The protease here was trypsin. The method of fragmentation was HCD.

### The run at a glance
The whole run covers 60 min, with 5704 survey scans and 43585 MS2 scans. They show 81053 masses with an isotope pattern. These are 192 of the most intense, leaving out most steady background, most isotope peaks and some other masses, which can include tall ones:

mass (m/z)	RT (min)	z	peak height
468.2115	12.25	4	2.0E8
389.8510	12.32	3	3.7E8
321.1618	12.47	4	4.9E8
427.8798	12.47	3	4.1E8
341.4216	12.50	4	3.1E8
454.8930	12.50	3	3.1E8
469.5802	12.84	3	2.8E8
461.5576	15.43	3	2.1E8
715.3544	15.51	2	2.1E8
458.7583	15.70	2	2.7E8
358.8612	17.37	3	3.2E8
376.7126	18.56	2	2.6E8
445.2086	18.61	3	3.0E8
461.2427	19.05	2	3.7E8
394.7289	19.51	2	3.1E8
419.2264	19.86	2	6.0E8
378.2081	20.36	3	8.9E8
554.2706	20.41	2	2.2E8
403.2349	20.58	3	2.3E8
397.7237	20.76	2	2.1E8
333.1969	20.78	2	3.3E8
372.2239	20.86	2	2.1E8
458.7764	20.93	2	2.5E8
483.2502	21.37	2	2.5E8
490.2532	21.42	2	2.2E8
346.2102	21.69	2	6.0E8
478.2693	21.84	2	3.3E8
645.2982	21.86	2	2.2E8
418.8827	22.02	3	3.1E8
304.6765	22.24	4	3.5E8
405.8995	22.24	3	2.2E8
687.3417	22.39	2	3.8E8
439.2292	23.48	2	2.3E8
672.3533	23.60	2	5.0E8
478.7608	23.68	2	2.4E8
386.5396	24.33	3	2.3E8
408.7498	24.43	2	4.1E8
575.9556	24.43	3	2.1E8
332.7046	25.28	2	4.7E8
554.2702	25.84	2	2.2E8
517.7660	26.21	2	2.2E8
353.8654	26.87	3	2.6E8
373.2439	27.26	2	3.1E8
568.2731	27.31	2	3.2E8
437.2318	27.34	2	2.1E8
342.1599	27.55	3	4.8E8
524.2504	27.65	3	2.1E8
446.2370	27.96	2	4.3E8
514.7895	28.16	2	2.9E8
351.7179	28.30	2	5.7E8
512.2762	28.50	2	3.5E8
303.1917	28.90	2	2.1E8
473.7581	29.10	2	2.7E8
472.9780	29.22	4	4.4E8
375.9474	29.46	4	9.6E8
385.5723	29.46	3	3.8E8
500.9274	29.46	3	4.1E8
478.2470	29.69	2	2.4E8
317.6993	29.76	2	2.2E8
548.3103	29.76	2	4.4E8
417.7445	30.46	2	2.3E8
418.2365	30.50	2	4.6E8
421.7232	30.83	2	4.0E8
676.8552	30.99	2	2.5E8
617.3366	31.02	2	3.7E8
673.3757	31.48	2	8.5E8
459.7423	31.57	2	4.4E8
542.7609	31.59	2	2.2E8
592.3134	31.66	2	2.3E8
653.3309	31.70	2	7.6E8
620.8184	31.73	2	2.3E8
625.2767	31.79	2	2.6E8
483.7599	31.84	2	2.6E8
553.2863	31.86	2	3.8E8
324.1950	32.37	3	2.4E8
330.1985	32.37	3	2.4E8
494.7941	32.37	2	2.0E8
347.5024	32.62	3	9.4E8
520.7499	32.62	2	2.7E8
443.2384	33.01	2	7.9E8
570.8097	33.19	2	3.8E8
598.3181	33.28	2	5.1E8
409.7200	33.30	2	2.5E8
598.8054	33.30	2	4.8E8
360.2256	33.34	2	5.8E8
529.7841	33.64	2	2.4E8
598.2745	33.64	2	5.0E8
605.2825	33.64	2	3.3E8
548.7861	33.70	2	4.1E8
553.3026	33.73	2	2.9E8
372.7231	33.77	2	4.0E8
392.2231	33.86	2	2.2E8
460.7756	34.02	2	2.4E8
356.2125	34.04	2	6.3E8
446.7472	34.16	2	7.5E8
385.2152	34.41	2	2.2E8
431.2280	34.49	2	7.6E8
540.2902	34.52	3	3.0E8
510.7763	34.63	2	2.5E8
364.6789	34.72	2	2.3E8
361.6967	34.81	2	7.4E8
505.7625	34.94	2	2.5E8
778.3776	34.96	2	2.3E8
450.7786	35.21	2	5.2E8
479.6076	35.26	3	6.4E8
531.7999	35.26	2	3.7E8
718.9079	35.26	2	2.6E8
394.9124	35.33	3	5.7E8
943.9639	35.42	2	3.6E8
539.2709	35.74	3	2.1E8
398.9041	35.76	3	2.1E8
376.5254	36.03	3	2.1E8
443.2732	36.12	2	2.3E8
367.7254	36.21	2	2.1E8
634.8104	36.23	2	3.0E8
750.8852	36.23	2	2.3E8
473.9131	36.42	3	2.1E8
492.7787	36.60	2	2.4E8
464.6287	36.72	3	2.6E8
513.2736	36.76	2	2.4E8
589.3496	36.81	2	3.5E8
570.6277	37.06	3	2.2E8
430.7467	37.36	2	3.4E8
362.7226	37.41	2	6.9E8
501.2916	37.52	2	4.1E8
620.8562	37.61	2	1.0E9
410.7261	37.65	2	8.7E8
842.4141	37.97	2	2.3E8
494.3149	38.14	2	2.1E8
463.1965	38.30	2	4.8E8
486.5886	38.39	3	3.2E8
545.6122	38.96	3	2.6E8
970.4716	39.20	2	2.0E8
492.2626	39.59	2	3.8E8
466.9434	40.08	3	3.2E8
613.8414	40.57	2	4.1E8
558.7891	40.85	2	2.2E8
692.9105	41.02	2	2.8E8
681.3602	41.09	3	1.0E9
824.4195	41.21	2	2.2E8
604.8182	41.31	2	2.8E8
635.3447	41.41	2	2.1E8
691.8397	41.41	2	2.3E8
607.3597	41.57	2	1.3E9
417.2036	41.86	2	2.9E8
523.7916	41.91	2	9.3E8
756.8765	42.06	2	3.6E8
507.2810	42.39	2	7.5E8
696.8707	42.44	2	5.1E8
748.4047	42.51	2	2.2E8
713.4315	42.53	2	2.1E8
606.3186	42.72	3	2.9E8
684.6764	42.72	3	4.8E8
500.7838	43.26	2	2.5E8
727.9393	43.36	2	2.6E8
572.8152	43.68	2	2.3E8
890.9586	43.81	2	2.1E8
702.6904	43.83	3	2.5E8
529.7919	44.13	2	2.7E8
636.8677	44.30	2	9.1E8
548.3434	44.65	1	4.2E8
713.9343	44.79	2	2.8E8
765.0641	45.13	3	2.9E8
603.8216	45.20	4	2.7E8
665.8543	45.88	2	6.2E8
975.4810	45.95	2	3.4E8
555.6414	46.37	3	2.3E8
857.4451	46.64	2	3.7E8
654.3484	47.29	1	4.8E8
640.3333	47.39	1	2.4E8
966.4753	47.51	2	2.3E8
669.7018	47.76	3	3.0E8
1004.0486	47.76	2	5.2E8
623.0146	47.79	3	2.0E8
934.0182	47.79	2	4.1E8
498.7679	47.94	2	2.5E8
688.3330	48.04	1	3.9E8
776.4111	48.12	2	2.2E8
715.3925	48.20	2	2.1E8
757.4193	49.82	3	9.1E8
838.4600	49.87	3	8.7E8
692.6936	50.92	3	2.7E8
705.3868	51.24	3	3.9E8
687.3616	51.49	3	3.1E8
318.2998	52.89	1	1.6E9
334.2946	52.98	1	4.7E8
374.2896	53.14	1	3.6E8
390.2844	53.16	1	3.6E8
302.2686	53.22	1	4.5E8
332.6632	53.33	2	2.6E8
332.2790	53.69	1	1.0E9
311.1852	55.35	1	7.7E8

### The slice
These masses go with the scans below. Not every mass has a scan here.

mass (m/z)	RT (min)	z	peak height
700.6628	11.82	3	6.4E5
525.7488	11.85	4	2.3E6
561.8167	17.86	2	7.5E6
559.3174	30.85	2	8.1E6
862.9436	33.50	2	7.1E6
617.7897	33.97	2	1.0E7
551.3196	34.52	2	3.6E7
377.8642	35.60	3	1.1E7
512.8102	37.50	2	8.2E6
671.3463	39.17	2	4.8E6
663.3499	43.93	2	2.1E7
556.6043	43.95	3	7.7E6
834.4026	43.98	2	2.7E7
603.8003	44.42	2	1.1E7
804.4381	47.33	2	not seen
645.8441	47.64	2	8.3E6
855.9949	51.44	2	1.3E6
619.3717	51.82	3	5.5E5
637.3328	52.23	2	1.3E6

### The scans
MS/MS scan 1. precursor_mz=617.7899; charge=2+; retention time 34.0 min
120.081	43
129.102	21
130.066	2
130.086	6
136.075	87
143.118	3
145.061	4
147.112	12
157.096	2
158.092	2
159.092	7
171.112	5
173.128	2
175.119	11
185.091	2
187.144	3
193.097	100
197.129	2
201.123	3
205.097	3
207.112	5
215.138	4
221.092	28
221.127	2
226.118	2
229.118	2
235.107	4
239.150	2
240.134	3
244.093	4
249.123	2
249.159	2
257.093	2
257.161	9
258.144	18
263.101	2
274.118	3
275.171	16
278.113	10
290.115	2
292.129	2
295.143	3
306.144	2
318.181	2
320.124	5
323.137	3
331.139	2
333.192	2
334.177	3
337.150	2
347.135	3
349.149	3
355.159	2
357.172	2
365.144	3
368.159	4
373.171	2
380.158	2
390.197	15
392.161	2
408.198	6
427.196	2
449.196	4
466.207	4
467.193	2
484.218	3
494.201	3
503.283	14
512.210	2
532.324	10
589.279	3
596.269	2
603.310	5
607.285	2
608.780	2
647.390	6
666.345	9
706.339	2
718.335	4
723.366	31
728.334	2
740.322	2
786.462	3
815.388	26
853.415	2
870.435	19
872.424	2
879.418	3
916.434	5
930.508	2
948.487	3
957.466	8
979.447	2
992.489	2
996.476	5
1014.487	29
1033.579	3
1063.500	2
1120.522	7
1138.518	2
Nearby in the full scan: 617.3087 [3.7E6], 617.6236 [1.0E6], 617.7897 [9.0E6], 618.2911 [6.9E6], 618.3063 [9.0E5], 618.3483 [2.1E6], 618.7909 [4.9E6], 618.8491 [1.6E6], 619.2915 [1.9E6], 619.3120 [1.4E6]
Annotation:
147.112	y1 +K
275.171	y2 +Q
390.197	y3 +D
503.283	y4 +L
666.345	y5 +Y
723.366	y6 +G
870.435	y7 +F
957.466	y8 +S
1014.487	y9 +G
589.279	y10 2+ +Y
221.092	b2 +GY
278.113	b3 +G
365.144	b4 +S
512.210	b5 +F
129.102	y1-H2O
130.086	y1-NH3
257.161	y2-H2O
258.144	y2-NH3
373.171	y3-NH3
706.339	y6-NH3
853.415	y7-NH3
996.476	y9-H2O
347.135	b4-H2O
494.201	b5-H2O
193.097	a2
337.150	a4
484.218	a5
608.780	precursor-H2O 2+
145.061	internal GS
201.123	internal LD-CO
205.097	internal FG
207.112	internal SF-CO
229.118	internal LD
235.107	internal SF
244.093	internal DQ
274.118	internal GSF-H2O
292.129	internal GSF
334.177	internal GYL
349.149	internal GSFG
368.159	internal FGY
120.081	imm F
136.075	imm Y
Best candidate: GYGSFGYLDQK
Reliability: secure, 99%
Lower-ranked matches: n/a

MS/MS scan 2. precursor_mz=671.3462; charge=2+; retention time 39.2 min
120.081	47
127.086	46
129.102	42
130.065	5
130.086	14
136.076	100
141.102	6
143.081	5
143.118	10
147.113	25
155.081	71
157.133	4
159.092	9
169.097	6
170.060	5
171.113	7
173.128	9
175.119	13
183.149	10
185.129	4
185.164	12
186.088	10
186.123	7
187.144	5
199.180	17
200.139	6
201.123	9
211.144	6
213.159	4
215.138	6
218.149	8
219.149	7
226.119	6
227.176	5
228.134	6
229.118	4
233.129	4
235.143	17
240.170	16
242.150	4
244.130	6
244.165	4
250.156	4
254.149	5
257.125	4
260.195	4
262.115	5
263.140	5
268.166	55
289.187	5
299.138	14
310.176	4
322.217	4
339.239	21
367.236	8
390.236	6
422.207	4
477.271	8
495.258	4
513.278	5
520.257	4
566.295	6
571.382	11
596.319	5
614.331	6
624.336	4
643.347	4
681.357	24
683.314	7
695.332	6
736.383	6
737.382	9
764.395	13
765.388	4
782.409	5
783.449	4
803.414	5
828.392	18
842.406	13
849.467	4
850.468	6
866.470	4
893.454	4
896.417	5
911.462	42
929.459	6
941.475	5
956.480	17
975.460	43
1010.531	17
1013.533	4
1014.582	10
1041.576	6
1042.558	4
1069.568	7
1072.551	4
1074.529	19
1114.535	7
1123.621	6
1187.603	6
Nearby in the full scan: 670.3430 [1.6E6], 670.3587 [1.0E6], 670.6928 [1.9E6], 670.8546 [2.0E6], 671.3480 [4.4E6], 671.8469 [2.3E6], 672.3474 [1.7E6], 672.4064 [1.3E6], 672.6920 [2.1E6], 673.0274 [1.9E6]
Annotation:
147.113	y1 +K
218.149	y2 +A
289.187	y3 +A
390.236	y4 +T
477.271	y5 +S
624.336	y6 +F
681.357	y7 +G
828.392	y8 +M(+15.99)
975.460	y9 +F
1074.529	y10 +V
1187.603	y11 +L
155.081	b2 +GP
268.166	b3 +L
367.236	b4 +V
129.102	y1-H2O
130.086	y1-NH3
200.139	y2-H2O
201.123	y2-NH3
764.395	y8-CH4SO
911.462	y9-CH4SO
1010.531	y10-CH4SO
1123.621	y11-CH4SO
250.156	b3-H2O
127.086	a2
240.170	a3
339.239	a4
226.119	internal TAA-H2O
244.130	internal TAA
120.081	imm F
Best candidate: GPLVFM(+15.99)GFSTAAK
Reliability: secure, 99%
Lower-ranked matches: n/a

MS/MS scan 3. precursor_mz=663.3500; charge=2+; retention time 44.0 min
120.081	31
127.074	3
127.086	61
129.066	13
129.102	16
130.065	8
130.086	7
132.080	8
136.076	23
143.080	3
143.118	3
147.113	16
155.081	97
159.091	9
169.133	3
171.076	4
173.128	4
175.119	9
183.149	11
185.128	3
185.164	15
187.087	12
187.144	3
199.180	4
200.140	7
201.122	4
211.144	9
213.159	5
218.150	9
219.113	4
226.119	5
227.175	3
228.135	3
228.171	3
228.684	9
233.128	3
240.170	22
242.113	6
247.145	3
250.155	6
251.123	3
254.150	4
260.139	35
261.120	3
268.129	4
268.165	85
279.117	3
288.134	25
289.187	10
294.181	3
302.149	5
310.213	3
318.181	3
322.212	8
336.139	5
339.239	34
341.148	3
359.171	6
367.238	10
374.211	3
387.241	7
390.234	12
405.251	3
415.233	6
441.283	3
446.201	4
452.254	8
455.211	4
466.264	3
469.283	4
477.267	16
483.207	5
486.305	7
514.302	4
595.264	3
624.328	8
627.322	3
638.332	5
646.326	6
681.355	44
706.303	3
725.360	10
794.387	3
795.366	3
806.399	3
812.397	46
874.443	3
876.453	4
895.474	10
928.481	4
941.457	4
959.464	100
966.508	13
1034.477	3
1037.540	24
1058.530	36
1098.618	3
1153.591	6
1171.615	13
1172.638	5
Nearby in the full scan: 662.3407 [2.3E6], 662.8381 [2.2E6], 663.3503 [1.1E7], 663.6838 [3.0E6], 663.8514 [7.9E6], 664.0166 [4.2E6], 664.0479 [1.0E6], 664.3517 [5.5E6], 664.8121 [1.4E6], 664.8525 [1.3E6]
Compared with scan 2, the neutral mass is about 15.99 Da lighter. Shared peaks include that scan's b2, b3, y1, y2, y3, y4, y5 and y7. Moved by the same mass: that scan's y8 to 812.397, y9 to 959.464, y10 to 1058.530, y11 to 1171.615.
Annotation:
147.113	y1 +K
218.150	y2 +A
289.187	y3 +A
390.234	y4 +T
477.267	y5 +S
681.355	y7 +GF
812.397	y8 +M
959.464	y9 +F
1058.530	y10 +V
1171.615	y11 +L
155.081	b2 +GP
268.165	b3 +L
514.302	b5 +VF
129.102	y1-H2O
130.086	y1-NH3
200.140	y2-H2O
201.122	y2-NH3
794.387	y8-H2O
795.366	y8-NH3
941.457	y9-H2O
250.155	b3-H2O
127.086	a2
240.170	a3
486.305	a5
143.080	internal AA
183.149	internal PL-CO
185.164	internal LV-CO
211.144	internal PL
213.159	internal LV
247.145	internal VF
251.123	internal FM-CO
279.117	internal FM
310.213	internal PLV
336.139	internal FMG
483.207	internal FMGF
120.081	imm F
Best candidate: GPLVFMGFSTAAK
Reliability: secure, 99%
Lower-ranked matches: n/a

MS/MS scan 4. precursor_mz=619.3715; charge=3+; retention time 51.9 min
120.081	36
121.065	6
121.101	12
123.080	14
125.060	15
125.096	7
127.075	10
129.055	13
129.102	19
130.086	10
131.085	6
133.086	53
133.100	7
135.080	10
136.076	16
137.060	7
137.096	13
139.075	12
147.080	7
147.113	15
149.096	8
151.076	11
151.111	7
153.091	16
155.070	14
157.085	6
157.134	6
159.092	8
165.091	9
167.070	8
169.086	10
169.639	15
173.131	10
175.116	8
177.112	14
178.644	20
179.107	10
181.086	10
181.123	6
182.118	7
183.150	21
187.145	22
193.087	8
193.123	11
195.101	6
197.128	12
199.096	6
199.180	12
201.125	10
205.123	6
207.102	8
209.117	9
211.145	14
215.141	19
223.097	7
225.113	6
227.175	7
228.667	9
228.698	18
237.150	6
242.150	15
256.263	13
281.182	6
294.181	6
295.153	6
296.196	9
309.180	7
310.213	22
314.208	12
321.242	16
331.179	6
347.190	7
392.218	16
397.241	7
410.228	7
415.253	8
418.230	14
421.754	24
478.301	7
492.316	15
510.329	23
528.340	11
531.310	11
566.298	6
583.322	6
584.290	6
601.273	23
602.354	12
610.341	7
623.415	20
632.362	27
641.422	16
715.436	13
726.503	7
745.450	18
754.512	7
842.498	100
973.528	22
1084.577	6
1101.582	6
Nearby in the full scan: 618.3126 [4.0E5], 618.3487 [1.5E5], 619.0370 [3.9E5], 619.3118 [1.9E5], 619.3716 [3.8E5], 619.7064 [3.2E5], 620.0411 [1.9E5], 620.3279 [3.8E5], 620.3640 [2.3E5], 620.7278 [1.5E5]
Annotation:
147.113	y1 +K
347.190	y3 +AE
418.230	y4 +A
531.310	y5 +I
632.362	y6 +T
745.450	y7 +L
842.498	y8 +P
421.754	y8 2+
973.528	y9 +M
1101.582	y10 +Q
215.141	b2 +LT
528.340	b5 +LLS
641.422	b6 +L
754.512	b7 +L
129.102	y1-H2O
130.086	y1-NH3
1084.577	y10-NH3
197.128	b2-H2O
310.213	b3-H2O
510.329	b5-H2O
623.415	b6-H2O
187.145	a2
296.196	internal LLS-H2O
314.208	internal LLS
415.253	internal TLLS
Best candidate: LTLLSLLQMPLTIAAEK as its M+1 isotope
Reliability: secure, 99%
Lower-ranked matches: n/a

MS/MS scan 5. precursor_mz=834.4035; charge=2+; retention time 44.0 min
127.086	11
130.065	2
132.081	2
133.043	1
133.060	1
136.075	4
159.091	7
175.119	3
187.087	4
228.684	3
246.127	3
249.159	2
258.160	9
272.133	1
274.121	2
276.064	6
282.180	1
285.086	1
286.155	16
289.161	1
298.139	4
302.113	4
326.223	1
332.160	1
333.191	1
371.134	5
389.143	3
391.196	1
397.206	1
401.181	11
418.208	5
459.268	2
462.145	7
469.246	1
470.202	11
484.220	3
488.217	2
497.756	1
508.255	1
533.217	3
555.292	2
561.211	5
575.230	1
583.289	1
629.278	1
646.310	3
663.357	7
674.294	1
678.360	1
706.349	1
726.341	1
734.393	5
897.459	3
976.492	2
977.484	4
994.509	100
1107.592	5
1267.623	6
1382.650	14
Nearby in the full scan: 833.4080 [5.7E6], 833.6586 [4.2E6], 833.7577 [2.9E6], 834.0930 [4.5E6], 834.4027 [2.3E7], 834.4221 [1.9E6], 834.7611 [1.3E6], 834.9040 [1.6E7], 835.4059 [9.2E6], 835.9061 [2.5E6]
Annotation:
175.119	y1 +R
289.161	y2 +N
459.268	y4 +GI
663.357	y6 +GF
734.393	y7 +A
897.459	y8 +Y
994.509	y9 +P
497.756	y9 2+
1107.592	y10 +I
1267.623	y11 +C(+57.02)
1382.650	y12 +D
286.155	b2 +VW
401.181	b3 +D
561.211	b4 +C(+57.02)
674.294	b5 +I
272.133	y2-NH3
977.484	y9-NH3
258.160	a2
533.217	a4
246.127	internal C(+57.02)I-CO
274.121	internal C(+57.02)I
276.064	internal DC(+57.02)
302.113	internal WD
332.160	internal PYA
462.145	internal WDC(+57.02)
575.230	internal WDC(+57.02)I
133.043	imm C(cam)
136.075	imm Y
159.091	imm W
Best candidate: VWDC(+57.02)IPYAGFGINR
Reliability: secure, 99%
Lower-ranked matches: n/a

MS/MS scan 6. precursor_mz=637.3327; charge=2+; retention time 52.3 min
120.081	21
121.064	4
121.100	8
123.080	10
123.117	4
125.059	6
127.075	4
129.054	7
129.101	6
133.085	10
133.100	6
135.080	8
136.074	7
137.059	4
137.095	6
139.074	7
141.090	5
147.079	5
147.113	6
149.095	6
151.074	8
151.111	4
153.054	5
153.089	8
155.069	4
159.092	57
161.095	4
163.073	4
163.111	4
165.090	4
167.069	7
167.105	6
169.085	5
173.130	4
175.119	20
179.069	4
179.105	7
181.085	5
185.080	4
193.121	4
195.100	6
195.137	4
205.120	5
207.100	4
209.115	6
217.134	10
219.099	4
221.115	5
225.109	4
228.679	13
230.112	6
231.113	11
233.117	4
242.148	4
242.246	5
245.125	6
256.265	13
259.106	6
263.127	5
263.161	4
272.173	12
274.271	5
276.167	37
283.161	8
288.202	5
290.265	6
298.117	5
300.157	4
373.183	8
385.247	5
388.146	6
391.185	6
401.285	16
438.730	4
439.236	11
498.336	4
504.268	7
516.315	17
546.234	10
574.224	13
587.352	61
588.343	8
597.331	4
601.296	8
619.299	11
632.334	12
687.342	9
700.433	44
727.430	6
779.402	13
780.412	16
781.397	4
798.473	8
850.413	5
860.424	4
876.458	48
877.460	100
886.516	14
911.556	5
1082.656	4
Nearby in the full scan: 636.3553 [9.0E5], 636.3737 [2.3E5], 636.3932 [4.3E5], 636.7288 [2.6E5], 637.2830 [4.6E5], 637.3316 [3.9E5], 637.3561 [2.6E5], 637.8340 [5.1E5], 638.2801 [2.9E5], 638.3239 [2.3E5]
Annotation:
175.119	y1 +R
288.202	y2 +I
401.285	y3 +I
516.315	y4 +D
587.352	y5 +A
700.433	y6 +L
886.516	y7 +W
259.106	b2 +(-17.03)-QF
388.146	b3 +E
574.224	b4 +W
231.113	a2
546.234	a4
300.157	internal LAD
120.081	imm F
159.092	imm W
Best candidate: (-17.03)-QFEWLADIIR
Reliability: secure, 99%
Lower-ranked matches: n/a

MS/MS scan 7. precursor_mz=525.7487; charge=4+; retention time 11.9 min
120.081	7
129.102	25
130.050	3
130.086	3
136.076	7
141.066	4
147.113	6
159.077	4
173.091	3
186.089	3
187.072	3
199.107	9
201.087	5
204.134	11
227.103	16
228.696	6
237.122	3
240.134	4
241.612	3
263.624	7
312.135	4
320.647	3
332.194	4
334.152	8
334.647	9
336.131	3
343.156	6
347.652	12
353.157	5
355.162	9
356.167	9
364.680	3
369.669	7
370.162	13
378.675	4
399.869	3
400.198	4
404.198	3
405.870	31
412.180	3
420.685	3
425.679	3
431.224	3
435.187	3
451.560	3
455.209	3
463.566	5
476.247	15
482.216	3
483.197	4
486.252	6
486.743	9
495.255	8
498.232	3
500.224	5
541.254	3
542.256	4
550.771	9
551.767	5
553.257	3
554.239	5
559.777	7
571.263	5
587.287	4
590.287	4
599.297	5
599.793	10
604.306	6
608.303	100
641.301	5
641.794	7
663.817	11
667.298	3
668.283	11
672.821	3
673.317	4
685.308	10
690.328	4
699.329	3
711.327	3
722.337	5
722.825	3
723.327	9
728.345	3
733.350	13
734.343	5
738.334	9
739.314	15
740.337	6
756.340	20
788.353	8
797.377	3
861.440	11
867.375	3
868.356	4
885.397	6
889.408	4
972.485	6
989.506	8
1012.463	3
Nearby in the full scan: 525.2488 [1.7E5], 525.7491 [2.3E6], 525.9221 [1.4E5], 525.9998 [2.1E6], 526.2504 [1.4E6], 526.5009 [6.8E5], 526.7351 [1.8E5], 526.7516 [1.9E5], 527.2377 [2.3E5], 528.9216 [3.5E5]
Annotation:
147.113	y1 +K
204.134	y2 +G
332.194	y3 +Q
476.247	y5 +GS
604.306	y6 +Q
733.350	y7 +E
861.440	y8 +K
431.224	y8 2+
989.506	y9 +Q
495.255	y9 2+
559.777	y10 2+ +E
608.303	y11 2+ +P
405.870	y11 3+
672.821	y12 2+ +E
353.157	b3 +QSH
500.224	b4 +F
571.263	b5 +A
685.308	b6 +N
343.156	b6 2+
756.340	b7 +A
378.675	b7 2+
885.397	b8 +E
542.256	b14 3+
129.102	y1-H2O
130.086	y1-NH3
972.485	y9-NH3
486.252	y9-H2O 2+
486.743	y9-NH3 2+
550.771	y10-H2O 2+
599.297	y11-H2O 2+
599.793	y11-NH3 2+
663.817	y12-H2O 2+
699.329	y13-H2O 2+
336.131	b3-NH3
482.216	b4-H2O
483.197	b4-NH3
241.612	b4-H2O 2+
553.257	b5-H2O
554.239	b5-NH3
667.298	b6-H2O
668.283	b6-NH3
334.152	b6-H2O 2+
334.647	b6-NH3 2+
738.334	b7-H2O
739.314	b7-NH3
369.669	b7-H2O 2+
370.162	b7-NH3 2+
867.375	b8-H2O
868.356	b8-NH3
740.337	b13-NH3 2+
728.345	a7
173.091	internal AE-CO
186.089	internal AN
199.107	internal EP-CO
201.087	internal AE
227.103	internal EP
355.162	internal PEQ
412.180	internal NAEP
120.081	imm F
673.317	y12 2+ 13C
Best candidate: QSHFANAEPEQKEQGSQGK
Reliability: secure, 99%
Lower-ranked matches: n/a

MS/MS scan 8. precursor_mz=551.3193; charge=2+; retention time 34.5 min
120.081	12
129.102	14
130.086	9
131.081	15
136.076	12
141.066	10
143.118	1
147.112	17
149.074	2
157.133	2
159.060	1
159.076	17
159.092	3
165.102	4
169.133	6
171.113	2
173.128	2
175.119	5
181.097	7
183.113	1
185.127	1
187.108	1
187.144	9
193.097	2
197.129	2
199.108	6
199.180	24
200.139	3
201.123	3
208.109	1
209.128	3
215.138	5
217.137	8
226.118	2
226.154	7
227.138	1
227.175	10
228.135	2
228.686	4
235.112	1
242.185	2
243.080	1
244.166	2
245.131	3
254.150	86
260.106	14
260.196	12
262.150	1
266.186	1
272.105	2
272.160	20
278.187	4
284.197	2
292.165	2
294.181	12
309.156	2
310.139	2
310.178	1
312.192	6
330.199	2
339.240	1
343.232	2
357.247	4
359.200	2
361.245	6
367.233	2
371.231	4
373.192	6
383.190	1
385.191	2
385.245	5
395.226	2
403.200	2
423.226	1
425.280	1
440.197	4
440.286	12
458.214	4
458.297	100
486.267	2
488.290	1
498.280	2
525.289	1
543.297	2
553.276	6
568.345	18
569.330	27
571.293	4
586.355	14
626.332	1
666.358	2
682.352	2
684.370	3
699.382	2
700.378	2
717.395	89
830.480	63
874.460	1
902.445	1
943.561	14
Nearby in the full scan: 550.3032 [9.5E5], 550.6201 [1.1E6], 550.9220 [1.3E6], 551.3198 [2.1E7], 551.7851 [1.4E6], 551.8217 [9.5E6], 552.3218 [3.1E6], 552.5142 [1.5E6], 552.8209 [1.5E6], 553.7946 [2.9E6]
Annotation:
147.112	y1 +K
260.196	y2 +I
361.245	y3 +T
458.297	y4 +P
586.355	y5 +Q
717.395	y6 +M
359.200	y6 2+
830.480	y7 +L
943.561	y8 +L
159.076	b2 +GT
272.160	b3 +L
385.245	b4 +L
129.102	y1-H2O
130.086	y1-NH3
242.185	y2-H2O
343.232	y3-H2O
440.286	y4-H2O
568.345	y5-H2O
569.330	y5-NH3
699.382	y6-H2O
141.066	b2-H2O
254.150	b3-H2O
367.233	b4-H2O
626.332	b6-H2O
131.081	a2
244.166	a3
357.247	a4
171.113	internal PT-CO
181.097	internal PT-H2O
187.144	internal TL-CO
197.129	internal TL-H2O
199.108	internal PT
199.180	internal LL-CO
215.138	internal TL
217.137	internal LM-CO
226.118	internal QP
227.175	internal LL
245.131	internal LM
260.106	internal MQ
294.181	internal PTI-H2O
312.192	internal PTI
373.192	internal LMQ
Best candidate: GTLLMQPTIK
Reliability: secure, 99%
Lower-ranked matches: n/a

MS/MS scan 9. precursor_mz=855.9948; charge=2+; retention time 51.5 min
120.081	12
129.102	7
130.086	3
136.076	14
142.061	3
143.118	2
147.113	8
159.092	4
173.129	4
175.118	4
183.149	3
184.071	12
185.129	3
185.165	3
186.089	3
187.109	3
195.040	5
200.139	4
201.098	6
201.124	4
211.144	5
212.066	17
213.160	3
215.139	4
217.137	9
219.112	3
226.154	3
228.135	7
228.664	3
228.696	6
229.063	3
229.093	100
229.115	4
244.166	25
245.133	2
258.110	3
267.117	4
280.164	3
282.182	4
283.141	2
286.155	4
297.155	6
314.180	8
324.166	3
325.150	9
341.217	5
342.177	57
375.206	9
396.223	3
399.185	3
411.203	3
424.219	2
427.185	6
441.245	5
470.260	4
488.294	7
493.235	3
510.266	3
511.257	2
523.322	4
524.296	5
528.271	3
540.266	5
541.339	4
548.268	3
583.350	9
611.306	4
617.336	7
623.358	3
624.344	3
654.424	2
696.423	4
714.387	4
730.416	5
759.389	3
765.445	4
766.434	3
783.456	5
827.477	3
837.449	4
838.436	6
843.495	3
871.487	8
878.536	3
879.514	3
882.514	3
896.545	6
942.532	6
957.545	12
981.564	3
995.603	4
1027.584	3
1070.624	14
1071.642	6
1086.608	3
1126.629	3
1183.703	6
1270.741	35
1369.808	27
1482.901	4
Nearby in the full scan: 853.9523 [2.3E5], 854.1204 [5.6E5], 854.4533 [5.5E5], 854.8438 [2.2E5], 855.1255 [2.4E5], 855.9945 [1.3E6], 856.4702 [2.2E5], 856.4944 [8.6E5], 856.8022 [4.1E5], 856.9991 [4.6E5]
Annotation:
147.113	y1 +K
244.166	y2 +P
375.206	y3 +M
488.294	y4 +L
617.336	y5 +E
730.416	y6 +L
843.495	y7 +L
957.545	y8 +N
1070.624	y9 +I
1183.703	y10 +L
1270.741	y11 +S
1369.808	y12 +V
1482.901	y13 +I
229.093	b2 +NN
342.177	b3 +I
441.245	b4 +V
528.271	b5 +S
981.564	b9
129.102	y1-H2O
130.086	y1-NH3
226.154	y2-H2O
583.350	y10-H2O 2+
212.066	b2-NH3
324.166	b3-H2O
325.150	b3-NH3
424.219	b4-NH3
510.266	b5-H2O
511.257	b5-NH3
623.358	b6-H2O
624.344	b6-NH3
201.098	a2
314.180	a3
173.129	internal SL-CO
185.165	internal IV-CO
187.109	internal VS
200.139	internal NI-CO
201.124	internal SL
213.160	internal IV
217.137	internal LM-CO
228.135	internal NI
245.133	internal LM
341.217	internal LIN
470.260	internal NLLE
Best candidate: NNIVSLINLLELMPK
Reliability: uncertain, 50%
Lower-ranked matches: NNLVSLINLLELMPK (uncertain, 50%)

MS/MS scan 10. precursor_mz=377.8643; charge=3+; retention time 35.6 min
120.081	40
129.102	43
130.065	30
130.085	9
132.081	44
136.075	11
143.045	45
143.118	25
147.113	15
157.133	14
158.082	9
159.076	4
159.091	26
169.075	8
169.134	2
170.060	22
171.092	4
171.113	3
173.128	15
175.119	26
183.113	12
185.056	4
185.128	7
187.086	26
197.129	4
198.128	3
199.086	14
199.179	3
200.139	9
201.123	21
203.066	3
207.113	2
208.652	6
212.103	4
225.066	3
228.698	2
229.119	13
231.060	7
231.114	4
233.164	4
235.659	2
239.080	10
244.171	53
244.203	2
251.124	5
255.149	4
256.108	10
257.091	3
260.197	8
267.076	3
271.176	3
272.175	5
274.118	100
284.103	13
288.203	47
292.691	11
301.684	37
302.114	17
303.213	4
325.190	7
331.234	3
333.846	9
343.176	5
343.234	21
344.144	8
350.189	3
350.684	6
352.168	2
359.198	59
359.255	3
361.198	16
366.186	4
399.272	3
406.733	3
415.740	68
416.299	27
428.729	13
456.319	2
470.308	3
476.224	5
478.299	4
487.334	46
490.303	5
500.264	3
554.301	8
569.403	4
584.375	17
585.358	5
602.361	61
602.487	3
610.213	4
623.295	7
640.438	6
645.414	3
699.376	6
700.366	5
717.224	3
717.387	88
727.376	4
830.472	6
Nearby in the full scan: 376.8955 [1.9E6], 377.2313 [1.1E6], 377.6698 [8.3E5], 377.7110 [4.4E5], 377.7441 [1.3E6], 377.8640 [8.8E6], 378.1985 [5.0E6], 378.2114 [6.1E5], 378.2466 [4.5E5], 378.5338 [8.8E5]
Annotation:
175.119	y1 +R
288.203	y2 +L
416.299	y3 +K
208.652	y3 2+
487.334	y4 +A
244.171	y4 2+
602.361	y5 +D
301.684	y5 2+
717.387	y6 +D
359.198	y6 2+
830.472	y7 +L
415.740	y7 2+
302.114	b2 +DW
271.176	y2-NH3
399.272	y3-NH3
200.139	y3-NH3 2+
470.308	y4-NH3
235.659	y4-NH3 2+
699.376	y6-H2O
700.366	y6-NH3
350.189	y6-H2O 2+
350.684	y6-NH3 2+
406.733	y7-H2O 2+
500.264	y8-NH3 2+
284.103	b2-H2O
274.118	a2
201.123	internal LD-CO
203.066	internal DD-CO
229.119	internal LD
231.060	internal DD
344.144	internal LDD
159.091	imm W
Best candidate: DWLDDAKLR
Reliability: secure, 99%
Lower-ranked matches: n/a

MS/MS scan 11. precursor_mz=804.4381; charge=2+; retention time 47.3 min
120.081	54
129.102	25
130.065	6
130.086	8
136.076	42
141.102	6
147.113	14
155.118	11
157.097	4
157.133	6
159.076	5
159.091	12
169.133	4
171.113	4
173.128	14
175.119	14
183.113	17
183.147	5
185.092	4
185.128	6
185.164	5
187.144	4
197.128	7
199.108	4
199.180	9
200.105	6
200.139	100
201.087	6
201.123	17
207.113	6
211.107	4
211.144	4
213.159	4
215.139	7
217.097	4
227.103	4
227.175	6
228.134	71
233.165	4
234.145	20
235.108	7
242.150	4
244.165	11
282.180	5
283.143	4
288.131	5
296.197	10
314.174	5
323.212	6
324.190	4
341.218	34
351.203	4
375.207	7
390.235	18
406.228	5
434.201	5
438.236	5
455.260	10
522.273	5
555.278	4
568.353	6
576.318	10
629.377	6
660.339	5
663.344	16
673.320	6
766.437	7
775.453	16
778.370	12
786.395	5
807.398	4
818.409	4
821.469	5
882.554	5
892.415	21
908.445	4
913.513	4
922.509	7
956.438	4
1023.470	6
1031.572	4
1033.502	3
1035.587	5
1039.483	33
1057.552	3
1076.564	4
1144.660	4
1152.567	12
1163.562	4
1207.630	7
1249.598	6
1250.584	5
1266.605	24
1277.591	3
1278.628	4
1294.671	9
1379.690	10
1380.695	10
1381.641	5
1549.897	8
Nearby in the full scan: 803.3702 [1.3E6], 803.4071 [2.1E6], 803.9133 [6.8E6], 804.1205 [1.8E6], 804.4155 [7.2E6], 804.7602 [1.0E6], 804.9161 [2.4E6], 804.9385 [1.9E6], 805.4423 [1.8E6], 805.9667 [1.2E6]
Annotation:
147.113	y1 +K
244.165	y2 +P
375.207	y3 +M
522.273	y4 +F
922.509	y8
1035.587	y9 +L
1207.630	y11 +GD
1294.671	y12 +S
201.123	b2 +IS
129.102	y1-H2O
130.086	y1-NH3
183.113	b2-H2O
296.197	b3-H2O
555.278	b6-H2O
173.128	a2
120.081	imm F
Best candidate: ISLSGDLTSLVFMPK
Reliability: secure, 99%
Lower-ranked matches: n/a

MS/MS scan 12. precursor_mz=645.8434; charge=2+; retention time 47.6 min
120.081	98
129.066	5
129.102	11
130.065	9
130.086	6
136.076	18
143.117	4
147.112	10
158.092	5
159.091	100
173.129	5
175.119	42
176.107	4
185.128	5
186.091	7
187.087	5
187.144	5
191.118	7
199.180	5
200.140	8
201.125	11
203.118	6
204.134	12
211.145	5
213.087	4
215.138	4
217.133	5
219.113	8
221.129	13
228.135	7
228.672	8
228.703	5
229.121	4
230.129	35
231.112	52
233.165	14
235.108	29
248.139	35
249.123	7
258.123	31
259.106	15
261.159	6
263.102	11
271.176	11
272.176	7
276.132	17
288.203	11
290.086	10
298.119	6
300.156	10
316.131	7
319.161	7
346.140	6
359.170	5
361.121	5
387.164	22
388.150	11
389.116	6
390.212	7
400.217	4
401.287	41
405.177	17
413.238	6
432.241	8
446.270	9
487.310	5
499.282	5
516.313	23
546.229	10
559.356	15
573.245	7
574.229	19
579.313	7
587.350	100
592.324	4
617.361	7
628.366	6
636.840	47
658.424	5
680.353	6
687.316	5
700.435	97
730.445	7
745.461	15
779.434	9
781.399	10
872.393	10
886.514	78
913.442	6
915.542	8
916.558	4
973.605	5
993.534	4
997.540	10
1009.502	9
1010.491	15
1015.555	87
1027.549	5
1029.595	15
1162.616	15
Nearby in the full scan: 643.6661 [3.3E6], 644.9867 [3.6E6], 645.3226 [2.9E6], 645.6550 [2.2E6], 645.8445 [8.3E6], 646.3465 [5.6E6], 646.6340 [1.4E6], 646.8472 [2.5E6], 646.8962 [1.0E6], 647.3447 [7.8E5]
Compared with scan 6, the neutral mass is about 17.02 Da heavier. The peaks in common include scan 6's y1, y2, y3, y4, y5, y6 and y7. Shifted by that mass: that scan's b2 to 276.132, b3 to 405.177.
Annotation:
175.119	y1 +R
288.203	y2 +I
401.287	y3 +I
516.313	y4 +D
587.350	y5 +A
700.435	y6 +L
886.514	y7 +W
1015.555	y8 +E
1162.616	y9 +F
276.132	b2 +QF
405.177	b3 +E
158.092	y1-NH3
271.176	y2-NH3
499.282	y4-NH3
997.540	y8-H2O
258.123	b2-H2O
259.106	b2-NH3
387.164	b3-H2O
388.150	b3-NH3
573.245	b4-H2O
574.229	b4-NH3
687.316	b5-NH3
872.393	b7-H2O
248.139	a2
636.840	precursor-H2O 2+
185.128	internal LA
298.119	internal EW-H2O
300.156	internal LAD
316.131	internal EW
413.238	internal LADI
120.081	imm F
159.091	imm W
Best candidate: QFEWLADIIR
Reliability: secure, 99%
Lower-ranked matches: n/a

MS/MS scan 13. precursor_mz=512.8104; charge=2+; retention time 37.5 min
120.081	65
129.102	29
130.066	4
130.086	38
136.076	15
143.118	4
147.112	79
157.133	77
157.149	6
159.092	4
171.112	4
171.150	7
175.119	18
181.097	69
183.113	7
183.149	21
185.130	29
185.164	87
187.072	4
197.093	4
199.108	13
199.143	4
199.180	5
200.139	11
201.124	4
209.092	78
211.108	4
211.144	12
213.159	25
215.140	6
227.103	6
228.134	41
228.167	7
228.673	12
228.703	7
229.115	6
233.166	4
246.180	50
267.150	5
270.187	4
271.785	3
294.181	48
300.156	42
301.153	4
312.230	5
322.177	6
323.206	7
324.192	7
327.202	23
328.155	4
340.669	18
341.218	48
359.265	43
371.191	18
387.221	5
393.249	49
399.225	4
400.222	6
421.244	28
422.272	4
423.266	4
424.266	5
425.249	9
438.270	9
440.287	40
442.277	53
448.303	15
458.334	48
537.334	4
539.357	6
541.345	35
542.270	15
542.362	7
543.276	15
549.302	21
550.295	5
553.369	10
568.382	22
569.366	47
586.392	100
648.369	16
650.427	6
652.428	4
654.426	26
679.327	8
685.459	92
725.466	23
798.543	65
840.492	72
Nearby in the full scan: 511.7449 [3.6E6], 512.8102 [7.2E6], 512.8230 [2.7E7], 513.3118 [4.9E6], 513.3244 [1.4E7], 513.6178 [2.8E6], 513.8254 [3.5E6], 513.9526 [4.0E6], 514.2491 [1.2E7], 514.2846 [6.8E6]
Annotation:
175.119	y1 +R
442.277	y4 +PIG
541.345	y5 +V
654.426	y6 +L
725.466	y7 +A
840.492	y8 +D
185.130	b2 +AI
300.156	b3 +D
371.191	b4 +A
424.266	y4-H2O
425.249	y4-NH3
157.133	a2
Best candidate: AIDALVPIGR
Reliability: probable, 90%
Lower-ranked matches: n/a

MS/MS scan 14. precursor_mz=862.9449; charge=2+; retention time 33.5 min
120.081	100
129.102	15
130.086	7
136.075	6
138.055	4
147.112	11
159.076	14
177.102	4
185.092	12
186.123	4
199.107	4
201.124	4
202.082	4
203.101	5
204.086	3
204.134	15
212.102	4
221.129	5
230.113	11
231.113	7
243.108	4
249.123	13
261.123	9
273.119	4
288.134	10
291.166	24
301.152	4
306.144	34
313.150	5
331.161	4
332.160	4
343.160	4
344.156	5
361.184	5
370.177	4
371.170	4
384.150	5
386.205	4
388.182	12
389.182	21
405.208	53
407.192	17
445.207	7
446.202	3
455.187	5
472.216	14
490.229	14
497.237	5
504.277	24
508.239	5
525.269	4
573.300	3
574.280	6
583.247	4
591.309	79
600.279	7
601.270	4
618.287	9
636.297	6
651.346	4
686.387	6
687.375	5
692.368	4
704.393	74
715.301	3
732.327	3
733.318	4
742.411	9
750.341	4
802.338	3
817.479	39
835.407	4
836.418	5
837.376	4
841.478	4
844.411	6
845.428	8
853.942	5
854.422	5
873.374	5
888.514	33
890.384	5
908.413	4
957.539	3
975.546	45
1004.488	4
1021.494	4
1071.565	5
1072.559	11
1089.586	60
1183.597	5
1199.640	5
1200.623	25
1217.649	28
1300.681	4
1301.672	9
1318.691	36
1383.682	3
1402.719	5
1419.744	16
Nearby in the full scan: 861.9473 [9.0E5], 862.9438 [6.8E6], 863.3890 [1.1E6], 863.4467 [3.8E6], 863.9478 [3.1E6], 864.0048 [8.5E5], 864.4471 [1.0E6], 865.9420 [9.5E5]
Annotation:
147.112	y1 +K
204.134	y2 +G
291.166	y3 +S
405.208	y4 +N
504.277	y5 +V
591.309	y6 +S
704.393	y7 +L
817.479	y8 +I
888.514	y9 +A
975.546	y10 +S
1089.586	y11 +N
1217.649	y12 +Q
1318.691	y13 +T
1419.744	y14 +T
159.076	b2 +TG
306.144	b3 +F
407.192	b4 +T
508.239	b5 +T
636.297	b6 +Q
750.341	b7 +N
837.376	b8 +S
908.413	b9 +A
1021.494	b10 +I
129.102	y1-H2O
130.086	y1-NH3
186.123	y2-H2O
388.182	y4-NH3
573.300	y6-H2O
574.280	y6-NH3
686.387	y7-H2O
957.539	y10-H2O
1072.559	y11-NH3
1199.640	y12-H2O
1200.623	y12-NH3
1300.681	y13-H2O
1301.672	y13-NH3
1402.719	y14-NH3
288.134	b3-H2O
389.182	b4-H2O
490.229	b5-H2O
618.287	b6-H2O
732.327	b7-H2O
733.318	b7-NH3
853.942	precursor-H2O 2+
854.422	precursor-NH3 2+
185.092	internal TT-H2O
201.124	internal LS
202.082	internal NS
203.101	internal TT
212.102	internal TQ-H2O
221.129	internal FT-CO
230.113	internal TQ
231.113	internal FT-H2O
243.108	internal QN
249.123	internal FT
273.119	internal NSA
301.152	internal SVN
313.150	internal TTQ-H2O
331.161	internal TTQ
344.156	internal TQN
386.205	internal NSAI
445.207	internal TTQN
120.081	imm F
Best candidate: TGFTTQNSAILSVNSGK
Reliability: secure, 99%
Lower-ranked matches: n/a

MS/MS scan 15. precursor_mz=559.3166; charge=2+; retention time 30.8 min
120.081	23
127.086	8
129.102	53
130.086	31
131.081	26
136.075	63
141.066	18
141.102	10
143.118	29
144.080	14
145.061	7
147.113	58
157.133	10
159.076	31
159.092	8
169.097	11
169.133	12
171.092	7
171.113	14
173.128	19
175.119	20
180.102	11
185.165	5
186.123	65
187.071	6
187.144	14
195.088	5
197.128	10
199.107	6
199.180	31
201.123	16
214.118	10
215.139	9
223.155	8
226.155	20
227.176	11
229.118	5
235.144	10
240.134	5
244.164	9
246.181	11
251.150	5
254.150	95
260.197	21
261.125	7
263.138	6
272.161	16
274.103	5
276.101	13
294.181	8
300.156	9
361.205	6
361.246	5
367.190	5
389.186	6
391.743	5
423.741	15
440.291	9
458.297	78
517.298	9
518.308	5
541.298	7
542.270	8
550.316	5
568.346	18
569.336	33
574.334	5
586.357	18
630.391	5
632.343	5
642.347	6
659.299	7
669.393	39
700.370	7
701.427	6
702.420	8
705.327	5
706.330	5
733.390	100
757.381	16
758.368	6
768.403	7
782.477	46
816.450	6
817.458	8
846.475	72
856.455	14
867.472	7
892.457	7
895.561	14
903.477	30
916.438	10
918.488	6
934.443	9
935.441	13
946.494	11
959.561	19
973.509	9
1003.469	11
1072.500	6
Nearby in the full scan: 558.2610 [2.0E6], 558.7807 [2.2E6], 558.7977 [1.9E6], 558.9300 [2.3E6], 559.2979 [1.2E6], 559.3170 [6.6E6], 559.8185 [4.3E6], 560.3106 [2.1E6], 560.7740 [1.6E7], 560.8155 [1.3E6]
Relative to scan 8, this peptide measures about 15.99 Da heavier. The peaks in common include that scan's b2, b3, y1, y2, y3, y4 and y5. Shifted by that mass: that scan's y6 to 733.390, y7 to 846.475, y8 to 959.561.
Annotation:
147.113	y1 +K
260.197	y2 +I
361.246	y3 +T
458.297	y4 +P
586.357	y5 +Q
733.390	y6 +M(+15.99)
846.475	y7 +L
423.741	y7 2+
959.561	y8 +L
159.076	b2 +GT
272.161	b3 +L
129.102	y1-H2O
130.086	y1-NH3
440.291	y4-H2O
568.346	y5-H2O
669.393	y6-CH4SO
782.477	y7-CH4SO
391.743	y7-CH4SO 2+
895.561	y8-CH4SO
141.066	b2-H2O
254.150	b3-H2O
131.081	a2
244.164	a3
550.316	precursor-H2O 2+
171.113	internal PT-CO
187.144	internal TL-CO
197.128	internal TL-H2O
199.107	internal PT
199.180	internal LL-CO
215.139	internal TL
227.176	internal LL
261.125	internal LM(+15.99)
276.101	internal M(+15.99)Q
389.186	internal LM(+15.99)Q
Best candidate: GTLLM(+15.99)QPTIK
Reliability: secure, 99%
Lower-ranked matches: n/a

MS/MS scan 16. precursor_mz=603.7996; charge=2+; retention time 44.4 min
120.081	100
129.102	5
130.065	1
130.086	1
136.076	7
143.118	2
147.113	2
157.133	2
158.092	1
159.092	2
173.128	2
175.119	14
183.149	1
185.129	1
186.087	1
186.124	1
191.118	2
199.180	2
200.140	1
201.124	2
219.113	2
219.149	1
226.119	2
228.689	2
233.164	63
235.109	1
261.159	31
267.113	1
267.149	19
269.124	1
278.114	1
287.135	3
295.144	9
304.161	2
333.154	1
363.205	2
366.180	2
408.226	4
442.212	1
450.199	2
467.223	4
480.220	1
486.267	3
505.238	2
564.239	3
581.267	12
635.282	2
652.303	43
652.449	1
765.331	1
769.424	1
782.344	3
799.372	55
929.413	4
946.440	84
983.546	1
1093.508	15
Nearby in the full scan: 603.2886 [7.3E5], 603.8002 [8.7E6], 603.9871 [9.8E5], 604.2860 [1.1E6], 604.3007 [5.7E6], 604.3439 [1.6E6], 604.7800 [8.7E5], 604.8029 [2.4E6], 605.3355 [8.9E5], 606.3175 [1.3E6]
Annotation:
175.119	y1 +R
304.161	y2 +E
467.223	y3 +Y
581.267	y4 +N
652.303	y5 +A
799.372	y6 +F
946.440	y7 +F
1093.508	y8 +F
261.159	b2 +LF
408.226	b3 +F
158.092	y1-NH3
287.135	y2-NH3
450.199	y3-NH3
564.239	y4-NH3
635.282	y5-NH3
782.344	y6-NH3
929.413	y7-NH3
233.164	a2
186.087	internal AN
191.118	internal FA-CO
219.113	internal FA
267.149	internal FF-CO
278.114	internal NY
295.144	internal FF
333.154	internal FAN
366.180	internal FFA
442.212	internal FFF
480.220	internal FFAN
120.081	imm F
136.076	imm Y
Best candidate: LFFFANYER
Reliability: secure, 99%
Lower-ranked matches: n/a

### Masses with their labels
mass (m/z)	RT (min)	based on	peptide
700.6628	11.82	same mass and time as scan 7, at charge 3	QSHFANAEPEQKEQGSQGK
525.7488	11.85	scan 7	QSHFANAEPEQKEQGSQGK
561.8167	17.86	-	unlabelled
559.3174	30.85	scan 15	GTLLM(+15.99)QPTIK
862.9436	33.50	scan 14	TGFTTQNSAILSVNSGK
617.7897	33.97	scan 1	GYGSFGYLDQK
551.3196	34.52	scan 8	GTLLMQPTIK
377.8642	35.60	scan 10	DWLDDAKLR
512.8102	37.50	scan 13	AIDALVPIGR
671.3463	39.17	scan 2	GPLVFM(+15.99)GFSTAAK
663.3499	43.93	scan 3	GPLVFMGFSTAAK
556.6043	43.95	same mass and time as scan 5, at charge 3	VWDC(+57.02)IPYAGFGINR
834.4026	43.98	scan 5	VWDC(+57.02)IPYAGFGINR
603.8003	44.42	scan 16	LFFFANYER
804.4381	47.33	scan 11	ISLSGDLTSLVFMPK
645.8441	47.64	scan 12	QFEWLADIIR
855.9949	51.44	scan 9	NNIVSLINLLELMPK (I or L uncertain)
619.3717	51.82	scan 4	LTLLSLLQMPLTIAAEK as its M+1 isotope
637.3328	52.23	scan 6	(-17.03)-QFEWLADIIR